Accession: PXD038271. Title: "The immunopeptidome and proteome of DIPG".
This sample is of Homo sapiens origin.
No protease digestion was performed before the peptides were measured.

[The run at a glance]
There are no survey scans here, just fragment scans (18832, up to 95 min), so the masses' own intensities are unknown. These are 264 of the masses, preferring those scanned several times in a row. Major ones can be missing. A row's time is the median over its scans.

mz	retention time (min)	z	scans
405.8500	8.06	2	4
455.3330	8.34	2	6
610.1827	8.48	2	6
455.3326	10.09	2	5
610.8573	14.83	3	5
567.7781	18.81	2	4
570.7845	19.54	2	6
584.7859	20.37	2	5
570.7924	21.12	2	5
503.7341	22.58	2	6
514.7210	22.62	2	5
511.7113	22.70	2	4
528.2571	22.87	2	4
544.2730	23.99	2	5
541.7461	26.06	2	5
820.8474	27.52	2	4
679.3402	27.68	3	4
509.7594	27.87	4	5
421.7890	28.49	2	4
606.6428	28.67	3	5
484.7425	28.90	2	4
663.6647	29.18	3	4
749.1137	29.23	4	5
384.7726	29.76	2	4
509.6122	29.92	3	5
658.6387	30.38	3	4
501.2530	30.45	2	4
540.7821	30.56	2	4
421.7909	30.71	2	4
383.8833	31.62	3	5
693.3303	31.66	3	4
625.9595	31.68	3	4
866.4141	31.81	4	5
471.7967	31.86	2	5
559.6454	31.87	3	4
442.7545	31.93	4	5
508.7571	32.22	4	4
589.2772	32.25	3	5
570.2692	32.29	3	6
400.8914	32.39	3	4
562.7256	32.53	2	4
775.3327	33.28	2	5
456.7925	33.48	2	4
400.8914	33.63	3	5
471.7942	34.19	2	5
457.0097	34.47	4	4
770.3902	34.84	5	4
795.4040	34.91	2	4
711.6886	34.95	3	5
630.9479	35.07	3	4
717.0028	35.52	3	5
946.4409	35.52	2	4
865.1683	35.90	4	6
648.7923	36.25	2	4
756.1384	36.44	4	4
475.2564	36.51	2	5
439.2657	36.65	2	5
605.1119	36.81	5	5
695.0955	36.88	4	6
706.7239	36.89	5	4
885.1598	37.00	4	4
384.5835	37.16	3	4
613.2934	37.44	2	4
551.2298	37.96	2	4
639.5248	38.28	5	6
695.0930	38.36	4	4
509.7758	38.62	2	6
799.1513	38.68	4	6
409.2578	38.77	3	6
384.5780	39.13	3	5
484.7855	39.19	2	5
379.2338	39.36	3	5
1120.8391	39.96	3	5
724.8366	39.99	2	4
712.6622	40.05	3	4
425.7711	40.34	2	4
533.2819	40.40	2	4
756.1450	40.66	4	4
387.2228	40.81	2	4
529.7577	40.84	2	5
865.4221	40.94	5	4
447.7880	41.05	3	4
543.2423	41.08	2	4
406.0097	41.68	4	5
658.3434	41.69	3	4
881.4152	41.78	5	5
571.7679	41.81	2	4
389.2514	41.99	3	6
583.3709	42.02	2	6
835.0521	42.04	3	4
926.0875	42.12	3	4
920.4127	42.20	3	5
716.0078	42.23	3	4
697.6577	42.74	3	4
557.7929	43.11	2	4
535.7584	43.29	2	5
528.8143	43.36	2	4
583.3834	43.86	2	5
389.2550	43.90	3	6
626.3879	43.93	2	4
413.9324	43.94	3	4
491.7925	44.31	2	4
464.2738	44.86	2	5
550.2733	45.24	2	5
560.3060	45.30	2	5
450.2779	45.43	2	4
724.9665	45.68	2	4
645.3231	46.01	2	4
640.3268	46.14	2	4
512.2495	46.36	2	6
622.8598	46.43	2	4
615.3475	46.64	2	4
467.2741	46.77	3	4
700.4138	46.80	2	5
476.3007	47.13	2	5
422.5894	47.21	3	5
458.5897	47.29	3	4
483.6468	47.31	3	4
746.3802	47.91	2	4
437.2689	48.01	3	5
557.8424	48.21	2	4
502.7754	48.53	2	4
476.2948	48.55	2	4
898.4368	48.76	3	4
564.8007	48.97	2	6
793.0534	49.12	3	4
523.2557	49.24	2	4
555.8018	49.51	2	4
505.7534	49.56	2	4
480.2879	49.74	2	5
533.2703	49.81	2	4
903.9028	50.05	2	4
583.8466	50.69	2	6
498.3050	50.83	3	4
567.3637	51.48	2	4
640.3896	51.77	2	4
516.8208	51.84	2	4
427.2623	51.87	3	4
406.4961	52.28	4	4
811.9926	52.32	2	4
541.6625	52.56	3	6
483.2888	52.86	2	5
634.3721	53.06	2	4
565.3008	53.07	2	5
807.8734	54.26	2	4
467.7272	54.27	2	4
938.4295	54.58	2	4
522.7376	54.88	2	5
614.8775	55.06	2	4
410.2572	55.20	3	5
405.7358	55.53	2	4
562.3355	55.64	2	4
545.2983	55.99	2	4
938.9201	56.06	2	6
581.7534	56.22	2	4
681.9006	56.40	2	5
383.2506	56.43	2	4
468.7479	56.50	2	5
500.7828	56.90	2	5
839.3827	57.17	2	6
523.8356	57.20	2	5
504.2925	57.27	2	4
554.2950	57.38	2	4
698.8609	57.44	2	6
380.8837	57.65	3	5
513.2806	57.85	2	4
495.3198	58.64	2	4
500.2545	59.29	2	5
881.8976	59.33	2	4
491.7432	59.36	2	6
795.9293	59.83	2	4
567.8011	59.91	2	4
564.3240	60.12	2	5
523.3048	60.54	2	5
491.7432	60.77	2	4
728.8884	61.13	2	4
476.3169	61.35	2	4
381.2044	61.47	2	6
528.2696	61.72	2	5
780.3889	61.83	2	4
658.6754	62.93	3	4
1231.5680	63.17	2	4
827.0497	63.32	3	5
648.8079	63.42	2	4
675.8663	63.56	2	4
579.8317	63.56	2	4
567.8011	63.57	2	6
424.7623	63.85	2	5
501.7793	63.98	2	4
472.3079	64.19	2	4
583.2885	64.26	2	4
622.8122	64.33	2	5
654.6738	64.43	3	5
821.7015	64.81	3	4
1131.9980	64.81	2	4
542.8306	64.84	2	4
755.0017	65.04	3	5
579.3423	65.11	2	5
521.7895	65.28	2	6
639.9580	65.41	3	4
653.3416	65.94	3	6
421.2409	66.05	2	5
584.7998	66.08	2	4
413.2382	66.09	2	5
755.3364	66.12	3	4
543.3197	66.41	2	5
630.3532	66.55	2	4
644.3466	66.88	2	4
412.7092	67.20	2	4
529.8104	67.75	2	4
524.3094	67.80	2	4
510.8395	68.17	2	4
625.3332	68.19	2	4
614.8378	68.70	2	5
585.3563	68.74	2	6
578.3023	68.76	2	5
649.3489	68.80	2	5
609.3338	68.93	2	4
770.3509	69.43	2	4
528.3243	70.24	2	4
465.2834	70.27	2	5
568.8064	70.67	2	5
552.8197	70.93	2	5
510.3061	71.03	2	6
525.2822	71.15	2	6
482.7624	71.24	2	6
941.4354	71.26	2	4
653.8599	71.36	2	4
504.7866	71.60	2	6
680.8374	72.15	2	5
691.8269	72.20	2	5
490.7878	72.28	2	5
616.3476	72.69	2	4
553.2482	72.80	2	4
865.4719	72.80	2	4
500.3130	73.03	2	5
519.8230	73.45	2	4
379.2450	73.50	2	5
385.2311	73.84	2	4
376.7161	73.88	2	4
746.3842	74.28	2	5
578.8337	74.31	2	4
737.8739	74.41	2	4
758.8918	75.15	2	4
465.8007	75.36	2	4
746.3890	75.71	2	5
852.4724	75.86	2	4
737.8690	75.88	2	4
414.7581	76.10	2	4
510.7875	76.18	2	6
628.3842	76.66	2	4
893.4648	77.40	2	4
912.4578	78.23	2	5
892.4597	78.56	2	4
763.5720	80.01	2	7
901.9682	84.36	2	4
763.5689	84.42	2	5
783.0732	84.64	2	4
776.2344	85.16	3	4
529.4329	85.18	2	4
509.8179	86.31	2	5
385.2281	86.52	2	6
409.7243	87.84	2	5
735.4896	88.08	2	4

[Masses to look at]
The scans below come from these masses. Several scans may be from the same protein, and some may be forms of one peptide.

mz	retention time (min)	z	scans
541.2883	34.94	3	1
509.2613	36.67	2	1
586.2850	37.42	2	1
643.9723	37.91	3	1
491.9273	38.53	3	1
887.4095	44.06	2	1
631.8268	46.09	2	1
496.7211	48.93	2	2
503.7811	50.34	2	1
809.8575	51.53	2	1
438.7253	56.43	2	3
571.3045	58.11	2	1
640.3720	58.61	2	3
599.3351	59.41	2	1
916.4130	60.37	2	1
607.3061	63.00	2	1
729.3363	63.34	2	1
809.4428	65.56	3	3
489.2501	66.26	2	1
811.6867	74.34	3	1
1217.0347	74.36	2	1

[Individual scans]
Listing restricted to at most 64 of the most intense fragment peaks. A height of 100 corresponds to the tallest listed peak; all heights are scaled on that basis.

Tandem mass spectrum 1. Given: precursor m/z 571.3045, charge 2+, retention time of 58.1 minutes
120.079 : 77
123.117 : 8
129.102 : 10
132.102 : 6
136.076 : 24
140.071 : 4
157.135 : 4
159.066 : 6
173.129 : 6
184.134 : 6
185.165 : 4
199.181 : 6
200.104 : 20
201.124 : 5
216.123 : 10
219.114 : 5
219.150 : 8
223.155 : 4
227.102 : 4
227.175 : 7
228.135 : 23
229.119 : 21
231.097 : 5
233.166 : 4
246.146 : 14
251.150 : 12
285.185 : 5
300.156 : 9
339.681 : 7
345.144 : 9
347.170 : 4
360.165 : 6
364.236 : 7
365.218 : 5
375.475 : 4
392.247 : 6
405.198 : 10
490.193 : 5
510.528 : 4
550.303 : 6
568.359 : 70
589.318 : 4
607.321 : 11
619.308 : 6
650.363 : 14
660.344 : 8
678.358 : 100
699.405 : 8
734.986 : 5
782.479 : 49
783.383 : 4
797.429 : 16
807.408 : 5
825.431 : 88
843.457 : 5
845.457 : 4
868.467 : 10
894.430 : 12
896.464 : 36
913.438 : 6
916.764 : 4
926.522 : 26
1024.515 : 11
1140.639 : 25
First choice: HLLGEGAFAQV [0.99]
Annotated peaks: 120.079 = imm. F, 199.181 = internal-LL-CO, 200.104 = internal-AQ, 219.114 = internal-AF, 223.155 = a2, 227.175 = internal-LL, 228.135 = y2-H2O, 229.119 = y2-NH3, 246.146 = y2, 251.150 = b2, 300.156 = y3-NH3, 339.681 = b7^2+, 347.170 = internal-FAQ, 364.236 = b3, 550.303 = b5, 589.318 = b6-H2O, 607.321 = b6, 650.363 = a7, 660.344 = b7-H2O, 678.358 = b7, 797.429 = a8, 807.408 = b8-H2O, 825.431 = b8, 868.467 = a9, 896.464 = b9, 1024.515 = b10

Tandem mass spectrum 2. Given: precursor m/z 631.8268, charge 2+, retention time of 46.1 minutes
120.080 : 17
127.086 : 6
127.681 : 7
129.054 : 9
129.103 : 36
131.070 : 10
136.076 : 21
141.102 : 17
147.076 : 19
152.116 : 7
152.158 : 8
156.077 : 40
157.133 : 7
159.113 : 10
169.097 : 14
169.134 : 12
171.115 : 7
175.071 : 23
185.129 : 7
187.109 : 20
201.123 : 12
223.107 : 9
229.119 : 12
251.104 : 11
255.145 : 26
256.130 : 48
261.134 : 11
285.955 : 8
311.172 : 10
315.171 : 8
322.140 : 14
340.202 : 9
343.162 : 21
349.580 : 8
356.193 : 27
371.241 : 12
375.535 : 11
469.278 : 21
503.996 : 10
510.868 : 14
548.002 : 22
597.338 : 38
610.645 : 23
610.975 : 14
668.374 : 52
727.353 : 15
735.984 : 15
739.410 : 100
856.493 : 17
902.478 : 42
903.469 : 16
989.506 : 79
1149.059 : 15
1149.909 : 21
First choice: SSVSYAAGALTVH [0.99]
Annotated peaks: 136.076 = imm. Y, 147.076 = a2, 156.077 = y1, 157.133 = internal-AL-CO, 159.113 = internal-SV-CO, 169.097 = internal-SV-H2O, 175.071 = b2, 185.129 = internal-AL, 187.109 = internal-SV, 201.123 = internal-TV, 223.107 = internal-SY-CO, 251.104 = internal-SY, 255.145 = y2, 256.130 = b3-H2O, 322.140 = internal-SYA, 343.162 = b4-H2O, 356.193 = y3, 469.278 = y4, 597.338 = y6, 668.374 = y7, 739.410 = y8, 902.478 = y9, 989.506 = y10

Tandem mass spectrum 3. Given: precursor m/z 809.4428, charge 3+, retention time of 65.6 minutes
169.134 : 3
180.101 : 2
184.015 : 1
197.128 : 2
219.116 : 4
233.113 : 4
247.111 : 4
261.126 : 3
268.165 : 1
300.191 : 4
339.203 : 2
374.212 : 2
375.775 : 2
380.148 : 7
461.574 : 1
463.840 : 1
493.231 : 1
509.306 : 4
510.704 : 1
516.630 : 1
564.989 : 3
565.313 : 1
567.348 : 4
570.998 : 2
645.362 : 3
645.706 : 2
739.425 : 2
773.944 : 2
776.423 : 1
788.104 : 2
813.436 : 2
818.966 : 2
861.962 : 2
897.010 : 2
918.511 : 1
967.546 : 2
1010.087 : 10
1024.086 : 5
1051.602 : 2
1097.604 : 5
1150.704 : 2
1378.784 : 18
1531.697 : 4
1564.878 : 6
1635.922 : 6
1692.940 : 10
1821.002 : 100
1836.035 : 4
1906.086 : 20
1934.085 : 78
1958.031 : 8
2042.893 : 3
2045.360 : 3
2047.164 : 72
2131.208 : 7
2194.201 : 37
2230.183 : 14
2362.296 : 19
First choice: VPPASRSRSVLLDVSAGQLLM(+15.99)VD [0.90]
Annotated peaks: 169.134 = a2, 197.128 = b2, 219.116 = internal-M(+15.99)V-CO, 233.113 = y2, 247.111 = internal-M(+15.99)V, 261.126 = internal-LM(+15.99), 300.191 = internal-SVL, 374.212 = internal-LLM(+15.99), 380.148 = y3, 493.231 = y4, 739.425 = b14^2+, 773.944 = b15-H2O^2+, 776.423 = y22^3+, 788.104 = precursor-CH4SO^3+, 967.546 = b19^2+, 1024.086 = b20^2+, 1097.604 = b21^2+, 1378.784 = b13, 1564.878 = b15, 1635.922 = b16, 1692.940 = b17, 1821.002 = b18, 1906.086 = a19, 1934.085 = b19, 1958.031 = y18-NH3, 2047.164 = b20, 2194.201 = b21, 2230.183 = y21

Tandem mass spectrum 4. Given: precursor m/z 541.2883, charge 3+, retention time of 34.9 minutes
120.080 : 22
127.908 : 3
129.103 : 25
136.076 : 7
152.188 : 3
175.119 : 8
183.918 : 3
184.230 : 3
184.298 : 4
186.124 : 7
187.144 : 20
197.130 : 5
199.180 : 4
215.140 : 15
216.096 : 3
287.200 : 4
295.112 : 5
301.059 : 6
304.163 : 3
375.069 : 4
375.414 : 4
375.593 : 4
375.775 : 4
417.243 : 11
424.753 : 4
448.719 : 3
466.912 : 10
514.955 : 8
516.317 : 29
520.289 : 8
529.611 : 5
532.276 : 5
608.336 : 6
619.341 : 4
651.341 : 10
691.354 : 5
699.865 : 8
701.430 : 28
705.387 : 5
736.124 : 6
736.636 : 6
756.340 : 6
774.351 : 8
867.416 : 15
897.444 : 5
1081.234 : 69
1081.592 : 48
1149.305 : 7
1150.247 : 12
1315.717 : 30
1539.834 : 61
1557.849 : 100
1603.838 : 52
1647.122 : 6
First choice: EIM(+15.99)RNNFGKVLER [0.99]
Annotated peaks: 120.080 = imm. F, 175.119 = y1, 215.140 = a2, 304.163 = y2, 417.243 = y3, 424.753 = y7^2+, 516.317 = y4, 608.336 = y10-NH3^2+, 651.341 = b11-NH3^2+, 701.430 = y6, 756.340 = b6-H2O, 774.351 = b6, 1315.717 = y11-CH4SO

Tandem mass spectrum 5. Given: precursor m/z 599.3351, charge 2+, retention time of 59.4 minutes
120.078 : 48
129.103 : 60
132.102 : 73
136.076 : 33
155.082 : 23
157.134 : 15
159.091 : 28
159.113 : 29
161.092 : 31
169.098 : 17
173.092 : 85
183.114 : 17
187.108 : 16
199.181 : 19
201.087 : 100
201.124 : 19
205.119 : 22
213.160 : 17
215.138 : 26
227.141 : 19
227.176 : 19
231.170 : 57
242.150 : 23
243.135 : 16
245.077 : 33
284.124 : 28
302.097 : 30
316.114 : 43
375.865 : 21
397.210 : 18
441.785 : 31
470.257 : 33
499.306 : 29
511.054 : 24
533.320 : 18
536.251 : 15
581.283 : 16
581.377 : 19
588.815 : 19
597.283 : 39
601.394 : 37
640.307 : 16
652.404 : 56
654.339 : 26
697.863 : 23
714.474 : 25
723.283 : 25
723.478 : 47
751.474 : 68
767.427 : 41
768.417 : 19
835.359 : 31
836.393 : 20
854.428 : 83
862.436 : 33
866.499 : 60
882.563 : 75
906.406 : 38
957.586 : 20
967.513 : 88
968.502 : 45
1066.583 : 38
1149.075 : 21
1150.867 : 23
First choice: AEDPALKEIVL [0.99]
Annotated peaks: 132.102 = y1, 173.092 = a2, 201.087 = b2, 213.160 = y2-H2O, 231.170 = y2, 284.124 = internal-DPA, 316.114 = b3, 397.210 = internal-DPAL, 441.785 = y8^2+, 499.306 = y9^2+, 597.283 = b6, 601.394 = y5, 652.404 = internal-PALKEI, 714.474 = y6, 854.428 = b8, 882.563 = y8, 967.513 = b9, 1066.583 = b10

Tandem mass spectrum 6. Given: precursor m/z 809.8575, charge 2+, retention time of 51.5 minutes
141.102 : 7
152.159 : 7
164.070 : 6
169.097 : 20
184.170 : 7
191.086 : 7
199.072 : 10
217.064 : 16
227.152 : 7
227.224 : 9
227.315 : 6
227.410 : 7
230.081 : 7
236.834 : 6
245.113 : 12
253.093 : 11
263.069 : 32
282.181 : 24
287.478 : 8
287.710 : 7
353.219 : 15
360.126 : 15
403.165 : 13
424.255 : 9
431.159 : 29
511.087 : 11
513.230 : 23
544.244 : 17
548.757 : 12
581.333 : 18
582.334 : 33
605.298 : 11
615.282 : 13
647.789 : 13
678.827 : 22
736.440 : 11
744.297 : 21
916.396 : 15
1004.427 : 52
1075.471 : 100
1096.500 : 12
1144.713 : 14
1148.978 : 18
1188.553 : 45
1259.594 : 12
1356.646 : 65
First choice: M(+15.99)DPALAAQYEHDLE [0.90]
Annotated peaks: 141.102 = internal-PA-CO, 169.097 = internal-PA, 199.072 = b2-CH4SO, 253.093 = internal-HD, 263.069 = b2, 282.181 = internal-PAL, 353.219 = internal-PALA, 360.126 = b3, 403.165 = a4, 424.255 = internal-PALAA, 431.159 = b4, 513.230 = y4, 544.244 = b5, 615.282 = b6, 678.827 = y12^2+, 1004.427 = y8, 1075.471 = y9, 1188.553 = y10, 1259.594 = y11, 1356.646 = y12

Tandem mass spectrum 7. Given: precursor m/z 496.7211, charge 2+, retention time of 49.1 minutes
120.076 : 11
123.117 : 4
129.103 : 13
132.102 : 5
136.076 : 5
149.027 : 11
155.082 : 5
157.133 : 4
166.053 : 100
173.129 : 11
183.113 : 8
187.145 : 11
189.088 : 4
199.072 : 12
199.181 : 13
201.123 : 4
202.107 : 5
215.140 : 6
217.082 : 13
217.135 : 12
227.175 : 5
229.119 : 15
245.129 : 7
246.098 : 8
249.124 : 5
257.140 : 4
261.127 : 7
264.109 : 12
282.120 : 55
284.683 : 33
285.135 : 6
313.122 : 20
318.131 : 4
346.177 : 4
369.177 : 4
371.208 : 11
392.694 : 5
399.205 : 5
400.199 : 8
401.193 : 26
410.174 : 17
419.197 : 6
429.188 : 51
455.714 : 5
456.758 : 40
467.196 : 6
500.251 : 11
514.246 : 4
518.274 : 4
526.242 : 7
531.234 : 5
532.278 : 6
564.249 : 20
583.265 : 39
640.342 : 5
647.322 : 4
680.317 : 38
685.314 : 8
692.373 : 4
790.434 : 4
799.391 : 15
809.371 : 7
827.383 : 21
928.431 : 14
First choice: GSHFPGPFM(+15.99) [0.99]
Annotated peaks: 155.082 = internal-PG, 166.053 = y1, 217.135 = internal-FP-CO, 245.129 = internal-FP, 249.124 = y2-CH4SO, 257.140 = internal-HF-CO, 264.109 = b3-H2O, 282.120 = b3, 285.135 = internal-HF, 313.122 = y2, 346.177 = y3-CH4SO, 399.205 = internal-FPGP, 401.193 = a4, 410.174 = y3, 429.188 = b4, 467.196 = y4, 500.251 = y5-CH4SO, 526.242 = b5, 564.249 = y5, 583.265 = b6, 647.322 = y6-CH4SO, 680.317 = b7, 799.391 = a8, 809.371 = b8-H2O, 827.383 = b8

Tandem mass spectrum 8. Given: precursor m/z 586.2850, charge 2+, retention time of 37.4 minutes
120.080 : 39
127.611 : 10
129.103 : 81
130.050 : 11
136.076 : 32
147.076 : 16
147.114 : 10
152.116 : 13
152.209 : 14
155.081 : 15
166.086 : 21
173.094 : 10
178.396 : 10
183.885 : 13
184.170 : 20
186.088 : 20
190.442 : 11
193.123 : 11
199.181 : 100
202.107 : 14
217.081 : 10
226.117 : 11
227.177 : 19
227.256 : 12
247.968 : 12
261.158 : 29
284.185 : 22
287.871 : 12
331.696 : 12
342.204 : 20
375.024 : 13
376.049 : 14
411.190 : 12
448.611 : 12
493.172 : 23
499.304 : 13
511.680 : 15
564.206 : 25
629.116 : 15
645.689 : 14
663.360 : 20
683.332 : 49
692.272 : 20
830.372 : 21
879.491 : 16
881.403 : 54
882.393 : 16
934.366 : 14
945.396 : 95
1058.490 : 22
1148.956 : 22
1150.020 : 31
First choice: LLDM(+15.99)SSTFNK [0.99]
Annotated peaks: 120.080 = imm. F, 129.103 = y1-H2O, 147.114 = y1, 199.181 = a2, 227.177 = b2, 261.158 = y2, 342.204 = b3, 683.332 = y6, 830.372 = y7, 881.403 = y8-CH4SO, 945.396 = y8, 1058.490 = y9

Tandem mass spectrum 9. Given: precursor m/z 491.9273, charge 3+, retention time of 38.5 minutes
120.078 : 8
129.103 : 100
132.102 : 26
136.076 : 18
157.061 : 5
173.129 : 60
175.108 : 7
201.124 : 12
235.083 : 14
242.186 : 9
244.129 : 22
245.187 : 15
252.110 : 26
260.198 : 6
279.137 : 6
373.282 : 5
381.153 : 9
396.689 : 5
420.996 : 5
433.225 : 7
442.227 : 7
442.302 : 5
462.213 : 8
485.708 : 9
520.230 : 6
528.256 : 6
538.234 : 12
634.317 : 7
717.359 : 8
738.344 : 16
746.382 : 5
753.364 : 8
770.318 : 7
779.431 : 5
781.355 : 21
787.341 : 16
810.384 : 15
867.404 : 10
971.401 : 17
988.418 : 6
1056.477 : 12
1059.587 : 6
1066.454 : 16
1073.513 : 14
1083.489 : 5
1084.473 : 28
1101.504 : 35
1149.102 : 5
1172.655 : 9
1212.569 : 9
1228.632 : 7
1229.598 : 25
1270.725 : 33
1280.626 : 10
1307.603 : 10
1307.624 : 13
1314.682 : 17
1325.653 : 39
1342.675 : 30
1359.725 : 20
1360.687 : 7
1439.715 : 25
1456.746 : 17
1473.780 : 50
First choice: NHEKYDNSLKII [0.99]
Annotated peaks: 132.102 = y1, 136.076 = imm. Y, 235.083 = b2-NH3, 245.187 = y2, 252.110 = b2, 373.282 = y3, 381.153 = b3, 442.302 = internal-SLKI, 485.708 = b8-H2O^2+, 770.318 = b6-NH3, 787.341 = b6, 988.418 = b8, 1083.489 = b9-H2O, 1084.473 = b9-NH3, 1101.504 = b9, 1212.569 = b10-NH3, 1229.598 = b10, 1314.682 = a11, 1325.653 = b11-NH3, 1342.675 = b11, 1359.725 = y11, 1473.780 = precursor

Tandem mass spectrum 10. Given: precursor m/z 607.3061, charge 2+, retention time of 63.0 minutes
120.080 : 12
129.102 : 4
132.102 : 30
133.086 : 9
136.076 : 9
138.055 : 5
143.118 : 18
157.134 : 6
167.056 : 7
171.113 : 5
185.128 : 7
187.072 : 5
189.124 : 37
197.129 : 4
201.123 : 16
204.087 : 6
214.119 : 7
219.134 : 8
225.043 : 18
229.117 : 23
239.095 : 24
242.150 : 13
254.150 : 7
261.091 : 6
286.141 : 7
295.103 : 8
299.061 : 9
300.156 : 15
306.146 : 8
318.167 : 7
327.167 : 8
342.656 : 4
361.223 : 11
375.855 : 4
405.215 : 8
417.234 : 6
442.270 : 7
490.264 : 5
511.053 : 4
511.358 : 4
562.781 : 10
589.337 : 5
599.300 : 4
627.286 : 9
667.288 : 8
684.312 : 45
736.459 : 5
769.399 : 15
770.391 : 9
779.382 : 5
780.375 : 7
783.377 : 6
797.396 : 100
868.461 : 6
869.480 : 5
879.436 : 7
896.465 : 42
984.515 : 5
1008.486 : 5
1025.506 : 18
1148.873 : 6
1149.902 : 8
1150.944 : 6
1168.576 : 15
First choice: IHDNFGIVEGL [0.98]
Annotated peaks: 120.080 = imm. F, 132.102 = y1, 171.113 = y2-H2O, 187.072 = internal-EG, 189.124 = y2, 201.123 = internal-VE-CO, 229.117 = internal-VE, 286.141 = internal-VEG, 300.156 = y3-H2O, 318.167 = y3, 342.656 = b6^2+, 417.234 = y4, 627.286 = b5, 667.288 = b6-NH3, 684.312 = b6, 769.399 = a7, 779.382 = b7-H2O, 780.375 = b7-NH3, 797.396 = b7, 879.436 = b8-NH3, 896.465 = b8, 1008.486 = b9-NH3, 1025.506 = b9

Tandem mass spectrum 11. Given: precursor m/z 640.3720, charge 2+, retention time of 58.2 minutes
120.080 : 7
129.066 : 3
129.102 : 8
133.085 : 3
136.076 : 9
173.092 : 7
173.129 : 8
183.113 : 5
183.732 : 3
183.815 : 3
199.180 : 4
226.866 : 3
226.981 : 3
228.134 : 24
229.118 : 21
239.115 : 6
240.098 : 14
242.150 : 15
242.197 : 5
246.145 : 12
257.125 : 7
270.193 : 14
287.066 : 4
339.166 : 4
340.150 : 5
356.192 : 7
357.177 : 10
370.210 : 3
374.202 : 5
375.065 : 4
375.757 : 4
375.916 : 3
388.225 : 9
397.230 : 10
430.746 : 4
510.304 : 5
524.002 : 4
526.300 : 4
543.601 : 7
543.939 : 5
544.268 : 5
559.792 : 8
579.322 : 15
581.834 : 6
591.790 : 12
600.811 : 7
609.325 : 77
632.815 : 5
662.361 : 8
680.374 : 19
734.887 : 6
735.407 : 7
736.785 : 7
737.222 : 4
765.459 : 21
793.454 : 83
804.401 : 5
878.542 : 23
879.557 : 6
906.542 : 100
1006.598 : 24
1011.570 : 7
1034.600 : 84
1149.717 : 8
First choice: RLPPDTLLQQV [0.99]
Annotated peaks: 228.134 = y2-H2O, 229.118 = y2-NH3, 242.150 = internal-LQ, 242.197 = a2, 246.145 = y2, 257.125 = internal-QQ, 270.193 = b2, 356.192 = y3-H2O, 357.177 = y3-NH3, 370.210 = internal-LQQ, 374.202 = y3, 388.225 = b7-H2O^2+, 397.230 = b7^2+, 579.322 = b5, 581.834 = b10^2+, 662.361 = b6-H2O, 680.374 = b6, 765.459 = a7, 793.454 = b7, 878.542 = a8, 906.542 = b8, 1006.598 = a9, 1034.600 = b9

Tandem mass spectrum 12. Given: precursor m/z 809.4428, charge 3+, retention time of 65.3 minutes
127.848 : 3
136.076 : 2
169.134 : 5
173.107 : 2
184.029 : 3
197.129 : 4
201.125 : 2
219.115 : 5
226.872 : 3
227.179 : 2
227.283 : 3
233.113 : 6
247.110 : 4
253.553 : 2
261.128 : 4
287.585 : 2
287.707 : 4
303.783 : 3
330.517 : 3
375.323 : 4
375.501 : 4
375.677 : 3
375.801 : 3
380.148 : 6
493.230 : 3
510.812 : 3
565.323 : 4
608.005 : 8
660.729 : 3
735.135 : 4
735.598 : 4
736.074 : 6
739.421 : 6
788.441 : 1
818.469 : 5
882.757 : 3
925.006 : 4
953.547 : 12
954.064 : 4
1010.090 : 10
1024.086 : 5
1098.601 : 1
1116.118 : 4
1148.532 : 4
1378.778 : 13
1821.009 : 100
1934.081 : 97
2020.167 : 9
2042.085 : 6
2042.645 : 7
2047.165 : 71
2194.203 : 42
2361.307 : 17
Same precursor as scan 3 and at about the same time. Recurring here: that scan's b18, b19, b20, b20^2+, b21, y2, y3 and y4.
First choice: VPPASRSRSVLLDVSAGQLLM(+15.99)VD [0.90]
Annotated peaks: 169.134 = a2, 197.129 = b2, 219.115 = internal-M(+15.99)V-CO, 233.113 = y2, 247.110 = internal-M(+15.99)V, 261.128 = internal-LM(+15.99), 380.148 = y3, 493.230 = y4, 739.421 = b14^2+, 818.469 = b16^2+, 1024.086 = b20^2+, 1378.778 = b13, 1821.009 = b18, 1934.081 = b19, 2047.165 = b20, 2194.203 = b21

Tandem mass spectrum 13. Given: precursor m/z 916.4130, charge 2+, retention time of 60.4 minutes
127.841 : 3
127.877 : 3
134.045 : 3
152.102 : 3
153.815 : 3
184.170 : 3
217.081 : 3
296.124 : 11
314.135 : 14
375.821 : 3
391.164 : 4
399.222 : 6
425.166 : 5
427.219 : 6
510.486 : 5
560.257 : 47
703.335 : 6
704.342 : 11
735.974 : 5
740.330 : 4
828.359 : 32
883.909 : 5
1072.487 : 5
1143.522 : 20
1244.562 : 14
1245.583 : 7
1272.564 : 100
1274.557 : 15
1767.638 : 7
First choice: (+42.01)-AQSRDGGNPFAEPSELD [0.90]
Annotated peaks: 134.045 = y1, 217.081 = internal-SE, 296.124 = internal-EPS-H2O, 314.135 = internal-EPS, 427.219 = internal-PSEL, 560.257 = y5, 828.359 = b8, 1072.487 = b10, 1143.522 = b11, 1244.562 = a12, 1272.564 = b12

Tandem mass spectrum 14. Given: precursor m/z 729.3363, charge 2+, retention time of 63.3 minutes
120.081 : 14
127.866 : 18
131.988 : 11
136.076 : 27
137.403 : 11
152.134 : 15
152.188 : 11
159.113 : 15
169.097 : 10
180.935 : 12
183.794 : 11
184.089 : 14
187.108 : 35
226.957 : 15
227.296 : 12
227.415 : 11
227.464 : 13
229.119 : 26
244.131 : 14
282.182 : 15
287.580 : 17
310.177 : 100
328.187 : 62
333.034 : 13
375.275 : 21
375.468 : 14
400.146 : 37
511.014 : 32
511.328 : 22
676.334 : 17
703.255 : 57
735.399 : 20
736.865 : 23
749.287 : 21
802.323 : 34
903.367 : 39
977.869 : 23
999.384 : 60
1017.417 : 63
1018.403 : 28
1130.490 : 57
First choice: (+42.01)-VSVINTVDTSHED [0.99]
Annotated peaks: 159.113 = internal-SV-CO, 169.097 = internal-SV-H2O, 187.108 = internal-SV, 229.119 = b2, 310.177 = b3-H2O, 328.187 = b3, 400.146 = y3, 703.255 = y6, 802.323 = y7, 903.367 = y8, 1017.417 = y9, 1130.490 = y10

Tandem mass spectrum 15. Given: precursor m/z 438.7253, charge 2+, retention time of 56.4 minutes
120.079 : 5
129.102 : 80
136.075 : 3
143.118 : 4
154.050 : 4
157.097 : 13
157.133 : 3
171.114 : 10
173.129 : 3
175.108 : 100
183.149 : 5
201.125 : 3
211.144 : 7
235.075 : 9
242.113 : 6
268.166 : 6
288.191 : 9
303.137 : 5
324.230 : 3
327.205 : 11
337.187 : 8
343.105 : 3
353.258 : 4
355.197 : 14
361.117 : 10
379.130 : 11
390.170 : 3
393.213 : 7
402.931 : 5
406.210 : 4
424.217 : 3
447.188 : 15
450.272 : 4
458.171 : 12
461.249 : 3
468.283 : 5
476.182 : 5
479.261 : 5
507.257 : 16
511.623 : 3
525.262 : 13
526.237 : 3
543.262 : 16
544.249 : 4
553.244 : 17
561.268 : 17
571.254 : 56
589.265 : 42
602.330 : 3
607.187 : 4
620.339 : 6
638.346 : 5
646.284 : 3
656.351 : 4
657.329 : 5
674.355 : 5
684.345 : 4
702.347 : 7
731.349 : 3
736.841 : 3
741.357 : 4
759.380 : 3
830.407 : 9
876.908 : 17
First choice: SM(+15.99)SGPLIGV [0.99]
Annotated peaks: 157.097 = y2-H2O, 175.108 = y2, 235.075 = b2, 242.113 = internal-SGP, 268.166 = internal-GPL, 288.191 = y3, 324.230 = internal-PLI, 355.197 = internal-SGPL, 361.117 = b4-H2O, 379.130 = b4, 458.171 = b5-H2O, 476.182 = b5, 561.268 = a6, 571.254 = b6-H2O, 589.265 = b6, 674.355 = a7, 684.345 = b7-H2O, 702.347 = b7, 741.357 = b8-H2O, 759.380 = b8

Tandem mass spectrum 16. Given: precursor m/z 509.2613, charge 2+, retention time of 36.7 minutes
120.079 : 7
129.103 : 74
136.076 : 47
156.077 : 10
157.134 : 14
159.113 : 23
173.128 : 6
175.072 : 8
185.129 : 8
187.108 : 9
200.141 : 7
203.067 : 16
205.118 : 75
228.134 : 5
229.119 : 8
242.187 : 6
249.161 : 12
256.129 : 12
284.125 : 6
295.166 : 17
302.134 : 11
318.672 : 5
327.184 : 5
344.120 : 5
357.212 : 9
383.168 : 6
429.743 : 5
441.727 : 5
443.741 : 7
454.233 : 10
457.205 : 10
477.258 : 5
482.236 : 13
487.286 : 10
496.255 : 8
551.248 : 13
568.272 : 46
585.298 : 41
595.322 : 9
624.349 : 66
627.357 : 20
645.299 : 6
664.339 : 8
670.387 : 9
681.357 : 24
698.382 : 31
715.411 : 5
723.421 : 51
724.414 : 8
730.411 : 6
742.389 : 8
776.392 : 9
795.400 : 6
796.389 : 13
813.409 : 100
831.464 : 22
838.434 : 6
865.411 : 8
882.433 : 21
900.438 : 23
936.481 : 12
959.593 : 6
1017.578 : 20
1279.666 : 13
First choice: KLDNNLDSV [0.99]
Annotated peaks: 187.108 = y2-H2O, 205.118 = y2, 242.187 = b2, 302.134 = y3-H2O, 344.120 = internal-DNN, 357.212 = b3, 454.233 = b4-NH3, 457.205 = internal-LDNN, 568.272 = b5-NH3, 585.298 = b5, 670.387 = a6, 681.357 = b6-NH3, 698.382 = b6, 795.400 = b7-H2O, 796.389 = b7-NH3, 813.409 = b7, 882.433 = b8-H2O, 900.438 = b8

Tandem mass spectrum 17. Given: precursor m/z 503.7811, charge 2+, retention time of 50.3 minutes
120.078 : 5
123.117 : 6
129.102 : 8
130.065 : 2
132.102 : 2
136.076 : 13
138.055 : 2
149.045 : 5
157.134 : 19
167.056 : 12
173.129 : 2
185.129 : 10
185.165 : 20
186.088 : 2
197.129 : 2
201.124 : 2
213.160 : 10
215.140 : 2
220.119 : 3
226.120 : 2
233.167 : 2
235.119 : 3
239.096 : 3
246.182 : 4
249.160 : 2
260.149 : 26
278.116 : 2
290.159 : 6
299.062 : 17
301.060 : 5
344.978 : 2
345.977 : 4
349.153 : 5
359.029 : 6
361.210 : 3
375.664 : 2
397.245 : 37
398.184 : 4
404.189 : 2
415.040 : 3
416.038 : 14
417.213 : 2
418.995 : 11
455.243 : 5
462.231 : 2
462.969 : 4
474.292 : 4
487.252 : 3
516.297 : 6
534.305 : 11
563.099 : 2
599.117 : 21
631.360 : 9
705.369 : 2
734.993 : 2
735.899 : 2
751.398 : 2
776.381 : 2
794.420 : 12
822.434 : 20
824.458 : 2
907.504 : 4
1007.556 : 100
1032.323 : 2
First choice: VLYPHPPLA [0.99]
Annotated peaks: 136.076 = imm. Y, 185.129 = y2-H2O, 185.165 = a2, 213.160 = b2, 397.245 = y4, 398.184 = internal-YPH, 534.305 = y5, 631.360 = y6, 794.420 = y7, 907.504 = y8

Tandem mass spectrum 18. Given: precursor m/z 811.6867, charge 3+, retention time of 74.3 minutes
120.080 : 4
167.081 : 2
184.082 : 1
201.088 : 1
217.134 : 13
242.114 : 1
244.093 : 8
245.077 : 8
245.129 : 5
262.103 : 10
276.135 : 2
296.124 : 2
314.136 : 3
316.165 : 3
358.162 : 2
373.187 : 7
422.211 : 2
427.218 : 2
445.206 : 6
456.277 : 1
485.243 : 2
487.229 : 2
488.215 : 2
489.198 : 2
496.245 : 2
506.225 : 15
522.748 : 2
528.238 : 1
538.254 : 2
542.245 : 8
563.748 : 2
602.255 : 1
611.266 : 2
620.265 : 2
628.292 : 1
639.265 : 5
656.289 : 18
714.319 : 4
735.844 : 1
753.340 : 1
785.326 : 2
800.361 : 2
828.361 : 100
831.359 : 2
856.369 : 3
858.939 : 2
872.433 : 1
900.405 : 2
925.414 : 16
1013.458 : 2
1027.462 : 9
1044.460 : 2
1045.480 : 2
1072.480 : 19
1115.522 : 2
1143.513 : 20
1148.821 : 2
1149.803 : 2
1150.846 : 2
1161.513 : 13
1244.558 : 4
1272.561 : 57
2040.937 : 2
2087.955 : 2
Relative to scan 13, this peptide measures about 601.23 Da heavier. Recurring here: scan 13's b8, b10, b11 and b12.
First choice: (+42.01)-AQSRDGGNPFAEPSELDNPFQD [0.99]
Annotated peaks: 120.080 = imm. F, 201.088 = internal-AE, 217.134 = internal-PF-CO, 242.114 = b2, 244.093 = y2-H2O, 245.077 = y2-NH3, 245.129 = internal-PF, 262.103 = y2, 276.135 = internal-FQ, 296.124 = internal-EPS-H2O, 314.136 = internal-EPS, 316.165 = internal-PFA, 358.162 = internal-ELD, 373.187 = internal-PFQ, 427.218 = internal-PSEL, 445.206 = internal-PFAE, 485.243 = b4, 487.229 = internal-QSRD, 488.215 = y4-H2O, 489.198 = y4-NH3, 506.225 = y4, 528.238 = b10-NH3^2+, 542.245 = internal-PSELD, 563.748 = b11-NH3^2+, 602.255 = y5-H2O, 620.265 = y5, 656.289 = internal-PSELDN, 714.319 = b7, 800.361 = a8, 828.361 = b8, 831.359 = y7-NH3, 925.414 = b9, 1044.460 = y19-NH3^2+, 1072.480 = b10, 1115.522 = a11, 1143.513 = b11, 1161.513 = y10, 1244.558 = a12, 1272.561 = b12

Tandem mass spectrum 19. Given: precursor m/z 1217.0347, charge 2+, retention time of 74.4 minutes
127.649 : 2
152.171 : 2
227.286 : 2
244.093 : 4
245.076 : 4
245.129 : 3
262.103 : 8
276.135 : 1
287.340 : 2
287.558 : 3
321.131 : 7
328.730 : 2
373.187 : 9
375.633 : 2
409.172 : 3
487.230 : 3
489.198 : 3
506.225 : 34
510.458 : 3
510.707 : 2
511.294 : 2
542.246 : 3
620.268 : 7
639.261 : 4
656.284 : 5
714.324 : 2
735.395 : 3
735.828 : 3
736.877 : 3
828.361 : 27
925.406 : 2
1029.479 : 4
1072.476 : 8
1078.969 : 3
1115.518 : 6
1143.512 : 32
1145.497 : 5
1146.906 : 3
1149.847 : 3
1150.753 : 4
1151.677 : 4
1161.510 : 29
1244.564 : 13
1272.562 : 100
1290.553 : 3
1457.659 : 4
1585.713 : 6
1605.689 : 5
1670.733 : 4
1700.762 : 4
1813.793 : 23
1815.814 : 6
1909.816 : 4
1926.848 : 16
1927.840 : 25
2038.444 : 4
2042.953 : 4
The same neutral mass as scan 18, in a different charge state and at about the same time. The peaks in common include that scan's b9, b10, b11, b12, y2, y4, y5 and y10.
First choice: (+42.01)-AQSRDGGNPFAEPSELDNPFQD [0.99]
Annotated peaks: 244.093 = y2-H2O, 245.076 = y2-NH3, 245.129 = internal-PF, 262.103 = y2, 276.135 = internal-FQ, 373.187 = internal-PFQ, 409.172 = y3, 487.230 = internal-NPFQ, 489.198 = y4-NH3, 506.225 = y4, 542.246 = internal-PSELD, 620.268 = y5, 656.284 = internal-PSELDN, 714.324 = b7, 828.361 = b8, 925.406 = b9, 1072.476 = b10, 1115.518 = a11, 1143.512 = b11, 1161.510 = y10, 1244.564 = a12, 1272.562 = b12, 1290.553 = y11, 1585.713 = b15, 1605.689 = y14, 1813.793 = b17, 1815.814 = y17-H2O, 1909.816 = b18-H2O, 1927.840 = b18

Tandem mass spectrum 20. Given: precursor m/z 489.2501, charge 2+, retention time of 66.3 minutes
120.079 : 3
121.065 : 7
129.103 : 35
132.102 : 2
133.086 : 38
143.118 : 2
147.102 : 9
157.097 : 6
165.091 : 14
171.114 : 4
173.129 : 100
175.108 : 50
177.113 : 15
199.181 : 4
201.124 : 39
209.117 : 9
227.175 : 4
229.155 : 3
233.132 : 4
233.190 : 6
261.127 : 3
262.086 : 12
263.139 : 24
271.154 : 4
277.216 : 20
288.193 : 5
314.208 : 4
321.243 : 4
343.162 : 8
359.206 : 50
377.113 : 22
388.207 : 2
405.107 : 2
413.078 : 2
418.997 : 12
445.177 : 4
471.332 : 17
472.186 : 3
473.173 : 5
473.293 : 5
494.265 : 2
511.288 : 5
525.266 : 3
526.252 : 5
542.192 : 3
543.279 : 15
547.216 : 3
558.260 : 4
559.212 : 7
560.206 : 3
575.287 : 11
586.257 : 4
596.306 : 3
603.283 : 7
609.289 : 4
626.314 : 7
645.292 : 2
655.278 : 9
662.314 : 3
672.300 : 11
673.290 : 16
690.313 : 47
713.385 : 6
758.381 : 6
First choice: SLLDNM(+15.99)IGV [0.99]
Annotated peaks: 157.097 = y2-H2O, 173.129 = a2, 175.108 = y2, 201.124 = b2, 288.193 = y3, 314.208 = b3, 343.162 = internal-LDN, 377.113 = internal-DNM(+15.99), 525.266 = b5-H2O, 526.252 = b5-NH3, 543.279 = b5, 626.314 = b6-CH4SO, 672.300 = b6-H2O, 673.290 = b6-NH3, 690.313 = b6, 713.385 = y7-CH4SO

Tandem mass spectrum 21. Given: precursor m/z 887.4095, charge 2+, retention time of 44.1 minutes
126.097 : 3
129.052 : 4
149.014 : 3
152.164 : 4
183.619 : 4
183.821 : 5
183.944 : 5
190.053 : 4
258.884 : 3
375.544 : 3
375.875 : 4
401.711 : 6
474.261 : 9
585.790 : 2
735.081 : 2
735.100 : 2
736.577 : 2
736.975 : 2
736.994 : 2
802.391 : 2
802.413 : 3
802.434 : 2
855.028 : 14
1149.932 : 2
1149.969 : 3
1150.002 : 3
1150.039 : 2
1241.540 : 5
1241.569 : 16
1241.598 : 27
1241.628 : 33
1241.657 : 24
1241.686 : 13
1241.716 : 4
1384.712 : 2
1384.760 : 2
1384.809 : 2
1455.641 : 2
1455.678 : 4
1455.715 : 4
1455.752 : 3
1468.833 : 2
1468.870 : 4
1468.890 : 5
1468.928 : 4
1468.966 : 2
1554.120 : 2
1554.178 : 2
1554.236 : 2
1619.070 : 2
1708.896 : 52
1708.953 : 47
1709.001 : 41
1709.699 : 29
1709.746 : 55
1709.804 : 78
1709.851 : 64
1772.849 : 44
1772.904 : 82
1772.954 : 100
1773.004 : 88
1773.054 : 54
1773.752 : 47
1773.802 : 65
First choice: (+42.01)-M(+15.99)EVDAPGVDGRDGLRE [0.90]
Annotated peaks: 190.053 = b1, 474.261 = y4, 585.790 = y11^2+, 802.413 = y7, 1241.628 = y12, 1455.715 = y14, 1773.802 = precursor

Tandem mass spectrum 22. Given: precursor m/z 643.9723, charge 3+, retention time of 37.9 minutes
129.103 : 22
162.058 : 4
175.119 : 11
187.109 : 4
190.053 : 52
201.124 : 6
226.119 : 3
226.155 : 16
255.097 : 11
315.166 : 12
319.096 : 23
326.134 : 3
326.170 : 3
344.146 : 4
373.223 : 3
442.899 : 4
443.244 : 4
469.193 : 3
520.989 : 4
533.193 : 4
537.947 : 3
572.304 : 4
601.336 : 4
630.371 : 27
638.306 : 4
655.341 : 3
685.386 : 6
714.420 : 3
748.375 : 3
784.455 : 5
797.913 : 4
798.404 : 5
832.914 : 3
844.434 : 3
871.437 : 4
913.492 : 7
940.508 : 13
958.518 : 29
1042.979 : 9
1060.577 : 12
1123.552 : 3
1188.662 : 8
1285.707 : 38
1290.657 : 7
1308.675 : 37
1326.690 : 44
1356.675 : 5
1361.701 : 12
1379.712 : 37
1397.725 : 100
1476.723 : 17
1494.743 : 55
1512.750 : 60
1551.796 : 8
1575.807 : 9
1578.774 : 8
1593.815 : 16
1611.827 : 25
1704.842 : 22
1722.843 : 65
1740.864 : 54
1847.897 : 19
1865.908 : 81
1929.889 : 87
Against scan 21, this peptide measures about 156.09 Da heavier. The peaks in common include that scan's b1. Moved by the same mass: scan 21's y7 to 958.518 (y8 here), y12 to 1397.725 (y13 here), y14 to 1611.827 (y15 here).
First choice: (+42.01)-M(+15.99)EVDAPGVDGRDGLRER [0.99]
Annotated peaks: 162.058 = a1, 175.119 = y1, 190.053 = b1, 226.119 = internal-APG, 255.097 = b2-CH4SO, 319.096 = b2, 326.134 = internal-EVD-H2O, 344.146 = internal-EVD, 469.193 = b4-CH4SO, 533.193 = b4, 537.947 = y15^3+, 630.371 = y5, 638.306 = precursor-NH3^3+, 655.341 = y12-NH3^2+, 940.508 = y8-H2O, 958.518 = y8, 1308.675 = y12-H2O, 1326.690 = y12, 1379.712 = y13-H2O, 1397.725 = y13, 1494.743 = y14-H2O, 1512.750 = y14, 1593.815 = y15-H2O, 1611.827 = y15, 1722.843 = y16-H2O, 1740.864 = y16
Apparently also in the isolation window: PKFEVIEKPQA (2+), giving 226.155 = b2, 315.166 = y3, 373.223 = b3, 572.304 = y5, 601.336 = b5, 685.386 = y6, 714.420 = b6, 784.455 = y7, 1188.662 = y10

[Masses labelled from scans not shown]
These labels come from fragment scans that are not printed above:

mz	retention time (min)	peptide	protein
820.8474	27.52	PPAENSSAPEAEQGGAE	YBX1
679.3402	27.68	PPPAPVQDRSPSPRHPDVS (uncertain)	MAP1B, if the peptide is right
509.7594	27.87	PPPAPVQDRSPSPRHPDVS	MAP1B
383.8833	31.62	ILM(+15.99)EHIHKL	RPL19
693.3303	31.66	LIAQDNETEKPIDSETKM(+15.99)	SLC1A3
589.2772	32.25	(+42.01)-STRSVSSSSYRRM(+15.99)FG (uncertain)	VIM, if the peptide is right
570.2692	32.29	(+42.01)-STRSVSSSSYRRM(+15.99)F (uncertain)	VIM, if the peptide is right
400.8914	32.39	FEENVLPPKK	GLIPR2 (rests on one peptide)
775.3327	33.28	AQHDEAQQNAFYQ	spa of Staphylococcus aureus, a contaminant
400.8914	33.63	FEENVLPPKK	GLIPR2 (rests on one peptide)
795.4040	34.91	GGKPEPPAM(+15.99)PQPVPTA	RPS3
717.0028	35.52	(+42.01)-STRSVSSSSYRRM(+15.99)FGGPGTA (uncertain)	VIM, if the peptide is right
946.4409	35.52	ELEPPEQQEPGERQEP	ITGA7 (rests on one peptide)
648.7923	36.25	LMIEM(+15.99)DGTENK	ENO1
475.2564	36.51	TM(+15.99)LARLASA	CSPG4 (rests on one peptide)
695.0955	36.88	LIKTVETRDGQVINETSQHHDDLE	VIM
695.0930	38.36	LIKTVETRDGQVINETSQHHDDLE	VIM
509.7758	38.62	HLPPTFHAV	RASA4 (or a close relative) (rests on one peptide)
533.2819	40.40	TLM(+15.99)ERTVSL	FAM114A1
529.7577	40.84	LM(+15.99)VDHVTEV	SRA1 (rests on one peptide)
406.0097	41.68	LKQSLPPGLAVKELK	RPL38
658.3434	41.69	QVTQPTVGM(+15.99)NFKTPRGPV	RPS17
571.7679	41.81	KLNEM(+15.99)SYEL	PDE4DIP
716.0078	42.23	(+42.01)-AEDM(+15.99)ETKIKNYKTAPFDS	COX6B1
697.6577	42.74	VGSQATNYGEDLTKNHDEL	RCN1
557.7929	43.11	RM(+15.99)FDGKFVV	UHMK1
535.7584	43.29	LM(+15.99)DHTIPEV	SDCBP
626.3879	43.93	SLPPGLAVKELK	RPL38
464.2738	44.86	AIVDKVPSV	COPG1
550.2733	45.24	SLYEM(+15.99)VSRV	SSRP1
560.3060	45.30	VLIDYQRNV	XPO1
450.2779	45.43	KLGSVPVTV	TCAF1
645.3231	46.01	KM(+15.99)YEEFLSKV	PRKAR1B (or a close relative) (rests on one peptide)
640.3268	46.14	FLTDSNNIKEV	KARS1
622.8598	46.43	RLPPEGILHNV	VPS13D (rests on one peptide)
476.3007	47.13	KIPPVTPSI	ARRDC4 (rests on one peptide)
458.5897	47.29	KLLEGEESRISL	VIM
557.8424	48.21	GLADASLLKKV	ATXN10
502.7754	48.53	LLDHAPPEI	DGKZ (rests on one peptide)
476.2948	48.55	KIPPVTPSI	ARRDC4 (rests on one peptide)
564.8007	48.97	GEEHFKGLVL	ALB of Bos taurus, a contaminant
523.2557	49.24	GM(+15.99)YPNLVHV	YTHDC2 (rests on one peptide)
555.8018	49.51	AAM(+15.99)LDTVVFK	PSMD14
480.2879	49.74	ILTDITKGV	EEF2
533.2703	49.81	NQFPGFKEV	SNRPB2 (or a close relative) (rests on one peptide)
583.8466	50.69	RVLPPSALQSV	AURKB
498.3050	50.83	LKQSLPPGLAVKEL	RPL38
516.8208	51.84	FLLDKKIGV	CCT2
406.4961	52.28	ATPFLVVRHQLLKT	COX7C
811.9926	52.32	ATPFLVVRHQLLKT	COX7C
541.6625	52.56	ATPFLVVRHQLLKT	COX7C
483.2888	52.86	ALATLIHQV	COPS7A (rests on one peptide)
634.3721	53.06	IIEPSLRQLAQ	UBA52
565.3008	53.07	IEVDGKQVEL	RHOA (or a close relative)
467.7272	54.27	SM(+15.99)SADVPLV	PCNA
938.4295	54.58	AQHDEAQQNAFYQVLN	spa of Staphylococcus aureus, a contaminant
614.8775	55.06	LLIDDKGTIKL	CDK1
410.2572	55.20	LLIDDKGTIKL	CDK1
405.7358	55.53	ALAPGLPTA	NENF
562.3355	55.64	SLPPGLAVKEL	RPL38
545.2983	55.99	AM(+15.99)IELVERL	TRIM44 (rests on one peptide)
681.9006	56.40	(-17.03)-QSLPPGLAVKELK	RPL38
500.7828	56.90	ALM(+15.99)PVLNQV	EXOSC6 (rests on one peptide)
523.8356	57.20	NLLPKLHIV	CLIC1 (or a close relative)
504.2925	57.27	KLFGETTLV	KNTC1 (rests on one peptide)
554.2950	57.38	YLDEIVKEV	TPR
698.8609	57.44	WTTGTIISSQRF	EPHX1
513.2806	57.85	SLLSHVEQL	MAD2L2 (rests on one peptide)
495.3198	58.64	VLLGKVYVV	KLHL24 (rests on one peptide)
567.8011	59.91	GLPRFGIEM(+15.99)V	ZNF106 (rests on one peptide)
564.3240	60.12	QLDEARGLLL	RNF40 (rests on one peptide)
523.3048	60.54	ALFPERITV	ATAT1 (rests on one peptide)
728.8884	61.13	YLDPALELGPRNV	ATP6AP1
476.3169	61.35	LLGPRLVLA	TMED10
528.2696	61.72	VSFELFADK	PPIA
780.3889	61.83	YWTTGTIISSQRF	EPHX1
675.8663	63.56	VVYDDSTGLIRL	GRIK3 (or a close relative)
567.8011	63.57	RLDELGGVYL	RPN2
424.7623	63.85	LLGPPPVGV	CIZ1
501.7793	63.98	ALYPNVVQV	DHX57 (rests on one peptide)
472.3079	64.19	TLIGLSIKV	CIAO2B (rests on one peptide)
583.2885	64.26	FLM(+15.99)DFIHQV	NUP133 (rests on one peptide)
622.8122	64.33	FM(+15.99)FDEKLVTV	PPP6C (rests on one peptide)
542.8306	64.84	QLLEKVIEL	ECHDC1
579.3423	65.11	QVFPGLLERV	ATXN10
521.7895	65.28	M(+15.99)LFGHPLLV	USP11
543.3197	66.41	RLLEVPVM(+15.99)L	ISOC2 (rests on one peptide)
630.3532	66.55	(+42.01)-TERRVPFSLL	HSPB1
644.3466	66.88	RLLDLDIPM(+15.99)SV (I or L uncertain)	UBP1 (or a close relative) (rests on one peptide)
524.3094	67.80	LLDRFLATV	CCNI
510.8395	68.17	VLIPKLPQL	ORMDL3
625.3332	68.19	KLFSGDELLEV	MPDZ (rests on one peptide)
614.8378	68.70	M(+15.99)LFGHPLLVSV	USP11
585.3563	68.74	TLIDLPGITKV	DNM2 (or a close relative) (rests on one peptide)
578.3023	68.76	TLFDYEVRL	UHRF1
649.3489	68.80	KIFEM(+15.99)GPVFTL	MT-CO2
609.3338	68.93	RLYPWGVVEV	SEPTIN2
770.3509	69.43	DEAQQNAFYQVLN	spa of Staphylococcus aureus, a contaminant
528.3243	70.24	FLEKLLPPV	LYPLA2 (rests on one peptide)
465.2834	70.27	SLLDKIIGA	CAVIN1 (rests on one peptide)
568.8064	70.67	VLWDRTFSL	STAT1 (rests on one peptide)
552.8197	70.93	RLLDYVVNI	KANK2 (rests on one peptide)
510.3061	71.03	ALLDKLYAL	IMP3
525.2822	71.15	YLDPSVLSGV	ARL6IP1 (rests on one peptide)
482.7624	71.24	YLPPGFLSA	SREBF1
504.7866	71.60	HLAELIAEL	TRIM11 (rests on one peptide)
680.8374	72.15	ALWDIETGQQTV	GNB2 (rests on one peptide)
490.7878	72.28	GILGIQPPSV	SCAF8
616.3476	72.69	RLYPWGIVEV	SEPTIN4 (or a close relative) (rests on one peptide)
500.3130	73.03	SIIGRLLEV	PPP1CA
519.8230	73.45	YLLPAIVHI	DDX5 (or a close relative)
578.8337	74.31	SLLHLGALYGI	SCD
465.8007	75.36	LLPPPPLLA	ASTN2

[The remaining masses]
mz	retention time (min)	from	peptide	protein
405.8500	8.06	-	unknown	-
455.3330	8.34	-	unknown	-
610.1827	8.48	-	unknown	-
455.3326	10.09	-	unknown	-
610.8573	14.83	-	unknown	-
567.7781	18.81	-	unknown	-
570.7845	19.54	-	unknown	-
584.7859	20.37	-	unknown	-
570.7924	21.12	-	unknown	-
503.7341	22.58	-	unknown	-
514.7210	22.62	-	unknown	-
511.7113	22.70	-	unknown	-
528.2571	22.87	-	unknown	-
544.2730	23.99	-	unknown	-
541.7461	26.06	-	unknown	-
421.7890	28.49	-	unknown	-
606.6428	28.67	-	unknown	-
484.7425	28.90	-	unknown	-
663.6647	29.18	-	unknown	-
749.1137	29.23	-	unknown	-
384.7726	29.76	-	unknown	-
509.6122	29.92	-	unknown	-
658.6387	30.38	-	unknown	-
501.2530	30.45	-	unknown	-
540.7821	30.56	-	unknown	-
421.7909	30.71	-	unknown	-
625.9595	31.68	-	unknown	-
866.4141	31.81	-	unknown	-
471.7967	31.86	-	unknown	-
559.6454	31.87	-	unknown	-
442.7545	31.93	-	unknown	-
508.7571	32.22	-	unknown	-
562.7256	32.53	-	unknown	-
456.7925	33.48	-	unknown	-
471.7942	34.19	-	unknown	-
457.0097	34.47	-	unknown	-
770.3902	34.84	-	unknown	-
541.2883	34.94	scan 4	EIM(+15.99)RNNFGKVLER	VAMP5
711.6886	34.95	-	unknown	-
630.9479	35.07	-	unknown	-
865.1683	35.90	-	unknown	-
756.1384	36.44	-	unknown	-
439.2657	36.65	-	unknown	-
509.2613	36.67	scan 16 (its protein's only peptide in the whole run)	KLDNNLDSV	WDR26 (rests on one peptide)
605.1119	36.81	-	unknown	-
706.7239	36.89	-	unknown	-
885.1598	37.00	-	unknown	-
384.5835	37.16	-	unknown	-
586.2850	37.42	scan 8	LLDM(+15.99)SSTFNK	VAMP5
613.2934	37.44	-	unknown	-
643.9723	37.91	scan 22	(+42.01)-M(+15.99)EVDAPGVDGRDGLRER	ARLN
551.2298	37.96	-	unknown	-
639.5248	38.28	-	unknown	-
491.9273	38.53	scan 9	NHEKYDNSLKII	GAPDH
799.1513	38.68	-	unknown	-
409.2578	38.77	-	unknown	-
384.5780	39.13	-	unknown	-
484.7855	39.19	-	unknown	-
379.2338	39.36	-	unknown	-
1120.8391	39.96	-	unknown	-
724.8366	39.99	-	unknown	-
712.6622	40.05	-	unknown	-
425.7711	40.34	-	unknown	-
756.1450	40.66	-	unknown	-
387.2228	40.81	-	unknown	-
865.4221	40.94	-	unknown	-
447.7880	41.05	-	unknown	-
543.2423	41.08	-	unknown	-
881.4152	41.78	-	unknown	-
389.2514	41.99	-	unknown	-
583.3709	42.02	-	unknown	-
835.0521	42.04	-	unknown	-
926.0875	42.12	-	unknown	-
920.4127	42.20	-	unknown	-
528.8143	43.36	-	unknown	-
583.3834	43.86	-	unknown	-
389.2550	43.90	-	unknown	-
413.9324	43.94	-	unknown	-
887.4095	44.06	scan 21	(+42.01)-M(+15.99)EVDAPGVDGRDGLRE	ARLN
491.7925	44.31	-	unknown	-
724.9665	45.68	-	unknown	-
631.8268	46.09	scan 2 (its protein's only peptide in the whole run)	SSVSYAAGALTVH	MEMO1 (rests on one peptide)
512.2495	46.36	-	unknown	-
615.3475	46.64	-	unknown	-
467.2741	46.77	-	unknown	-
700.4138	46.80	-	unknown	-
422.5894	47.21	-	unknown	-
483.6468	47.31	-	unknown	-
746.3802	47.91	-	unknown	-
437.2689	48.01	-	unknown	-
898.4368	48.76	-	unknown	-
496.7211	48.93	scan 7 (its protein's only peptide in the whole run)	GSHFPGPFM(+15.99)	IFI16 (rests on one peptide)
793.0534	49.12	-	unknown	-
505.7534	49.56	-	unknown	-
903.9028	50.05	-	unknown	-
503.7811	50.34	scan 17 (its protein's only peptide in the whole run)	VLYPHPPLA	DMWD (rests on one peptide)
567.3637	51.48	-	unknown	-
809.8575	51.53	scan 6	M(+15.99)DPALAAQYEHDLE	RAN
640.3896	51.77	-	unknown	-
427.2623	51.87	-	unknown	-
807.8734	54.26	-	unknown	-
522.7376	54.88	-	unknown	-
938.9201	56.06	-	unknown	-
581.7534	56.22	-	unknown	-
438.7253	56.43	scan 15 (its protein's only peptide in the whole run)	SM(+15.99)SGPLIGV	URB2 (rests on one peptide)
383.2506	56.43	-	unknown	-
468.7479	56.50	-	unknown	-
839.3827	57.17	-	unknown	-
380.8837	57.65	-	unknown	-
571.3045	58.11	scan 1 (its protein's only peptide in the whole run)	HLLGEGAFAQV	BUB1 (rests on one peptide)
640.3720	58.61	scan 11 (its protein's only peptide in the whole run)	RLPPDTLLQQV	RFNG (rests on one peptide)
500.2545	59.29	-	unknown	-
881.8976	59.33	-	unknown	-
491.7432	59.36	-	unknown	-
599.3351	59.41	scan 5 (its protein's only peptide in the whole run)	AEDPALKEIVL	CENPH (rests on one peptide)
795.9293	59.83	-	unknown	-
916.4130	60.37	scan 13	(+42.01)-AQSRDGGNPFAEPSELD	SCAMP3
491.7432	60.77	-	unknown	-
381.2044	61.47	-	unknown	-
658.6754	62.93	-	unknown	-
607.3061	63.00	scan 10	IHDNFGIVEGL	GAPDH
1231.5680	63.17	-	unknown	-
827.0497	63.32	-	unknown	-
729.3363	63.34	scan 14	(+42.01)-VSVINTVDTSHED	SEC13
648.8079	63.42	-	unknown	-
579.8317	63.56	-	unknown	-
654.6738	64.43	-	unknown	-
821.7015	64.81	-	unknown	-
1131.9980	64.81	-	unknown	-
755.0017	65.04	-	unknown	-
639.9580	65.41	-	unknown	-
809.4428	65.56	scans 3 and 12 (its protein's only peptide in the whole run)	VPPASRSRSVLLDVSAGQLLM(+15.99)VD	PLBD2 (rests on one peptide)
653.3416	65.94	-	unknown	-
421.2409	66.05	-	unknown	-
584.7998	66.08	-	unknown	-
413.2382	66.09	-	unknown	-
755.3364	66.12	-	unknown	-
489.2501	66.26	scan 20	SLLDNM(+15.99)IGV	MYO1B
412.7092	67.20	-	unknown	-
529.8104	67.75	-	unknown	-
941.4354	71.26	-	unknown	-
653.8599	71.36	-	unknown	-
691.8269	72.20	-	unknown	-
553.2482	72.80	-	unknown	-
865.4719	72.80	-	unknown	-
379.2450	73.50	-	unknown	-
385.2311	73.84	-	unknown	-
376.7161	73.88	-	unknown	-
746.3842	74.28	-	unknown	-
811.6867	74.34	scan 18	(+42.01)-AQSRDGGNPFAEPSELDNPFQD	SCAMP3
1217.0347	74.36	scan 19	(+42.01)-AQSRDGGNPFAEPSELDNPFQD	SCAMP3
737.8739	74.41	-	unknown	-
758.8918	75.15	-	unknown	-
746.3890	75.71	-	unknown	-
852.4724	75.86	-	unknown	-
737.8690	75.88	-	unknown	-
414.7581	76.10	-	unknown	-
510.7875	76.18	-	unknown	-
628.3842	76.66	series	probably a PEG-type polymer or detergent, in a series 44.026 Da apart in neutral mass	-
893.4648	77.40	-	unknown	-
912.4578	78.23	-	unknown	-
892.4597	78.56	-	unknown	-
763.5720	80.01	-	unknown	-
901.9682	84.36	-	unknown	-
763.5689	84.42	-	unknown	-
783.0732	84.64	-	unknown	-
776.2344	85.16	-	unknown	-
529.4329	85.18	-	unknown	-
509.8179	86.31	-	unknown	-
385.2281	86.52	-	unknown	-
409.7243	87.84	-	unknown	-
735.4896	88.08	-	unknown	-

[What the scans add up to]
- Scans 4 and 8: 2 peptides of Vesicle-associated membrane protein 5 (VAMP5, O95183). These scans cover residues 18-30 and 44-53 of its 116 residues.
- Scans 9 and 10: 2 peptides of Glyceraldehyde-3-phosphate dehydrogenase (GAPDH, P04406). These scans cover residues 136-147 and 164-174 of its 335 residues.
- Scans 13, 18 and 19: 2 peptides of Secretory carrier-associated membrane protein 3 (SCAMP3, O14828). These scans cover residues 2-23 of its 347 residues.
- Scans 21 and 22: 2 peptides of Sarcoplasmic/endoplasmic reticulum calcium ATPase regulator ARLN (ARLN, Q8WVX3). These scans cover residues 1-17 of its 66 residues.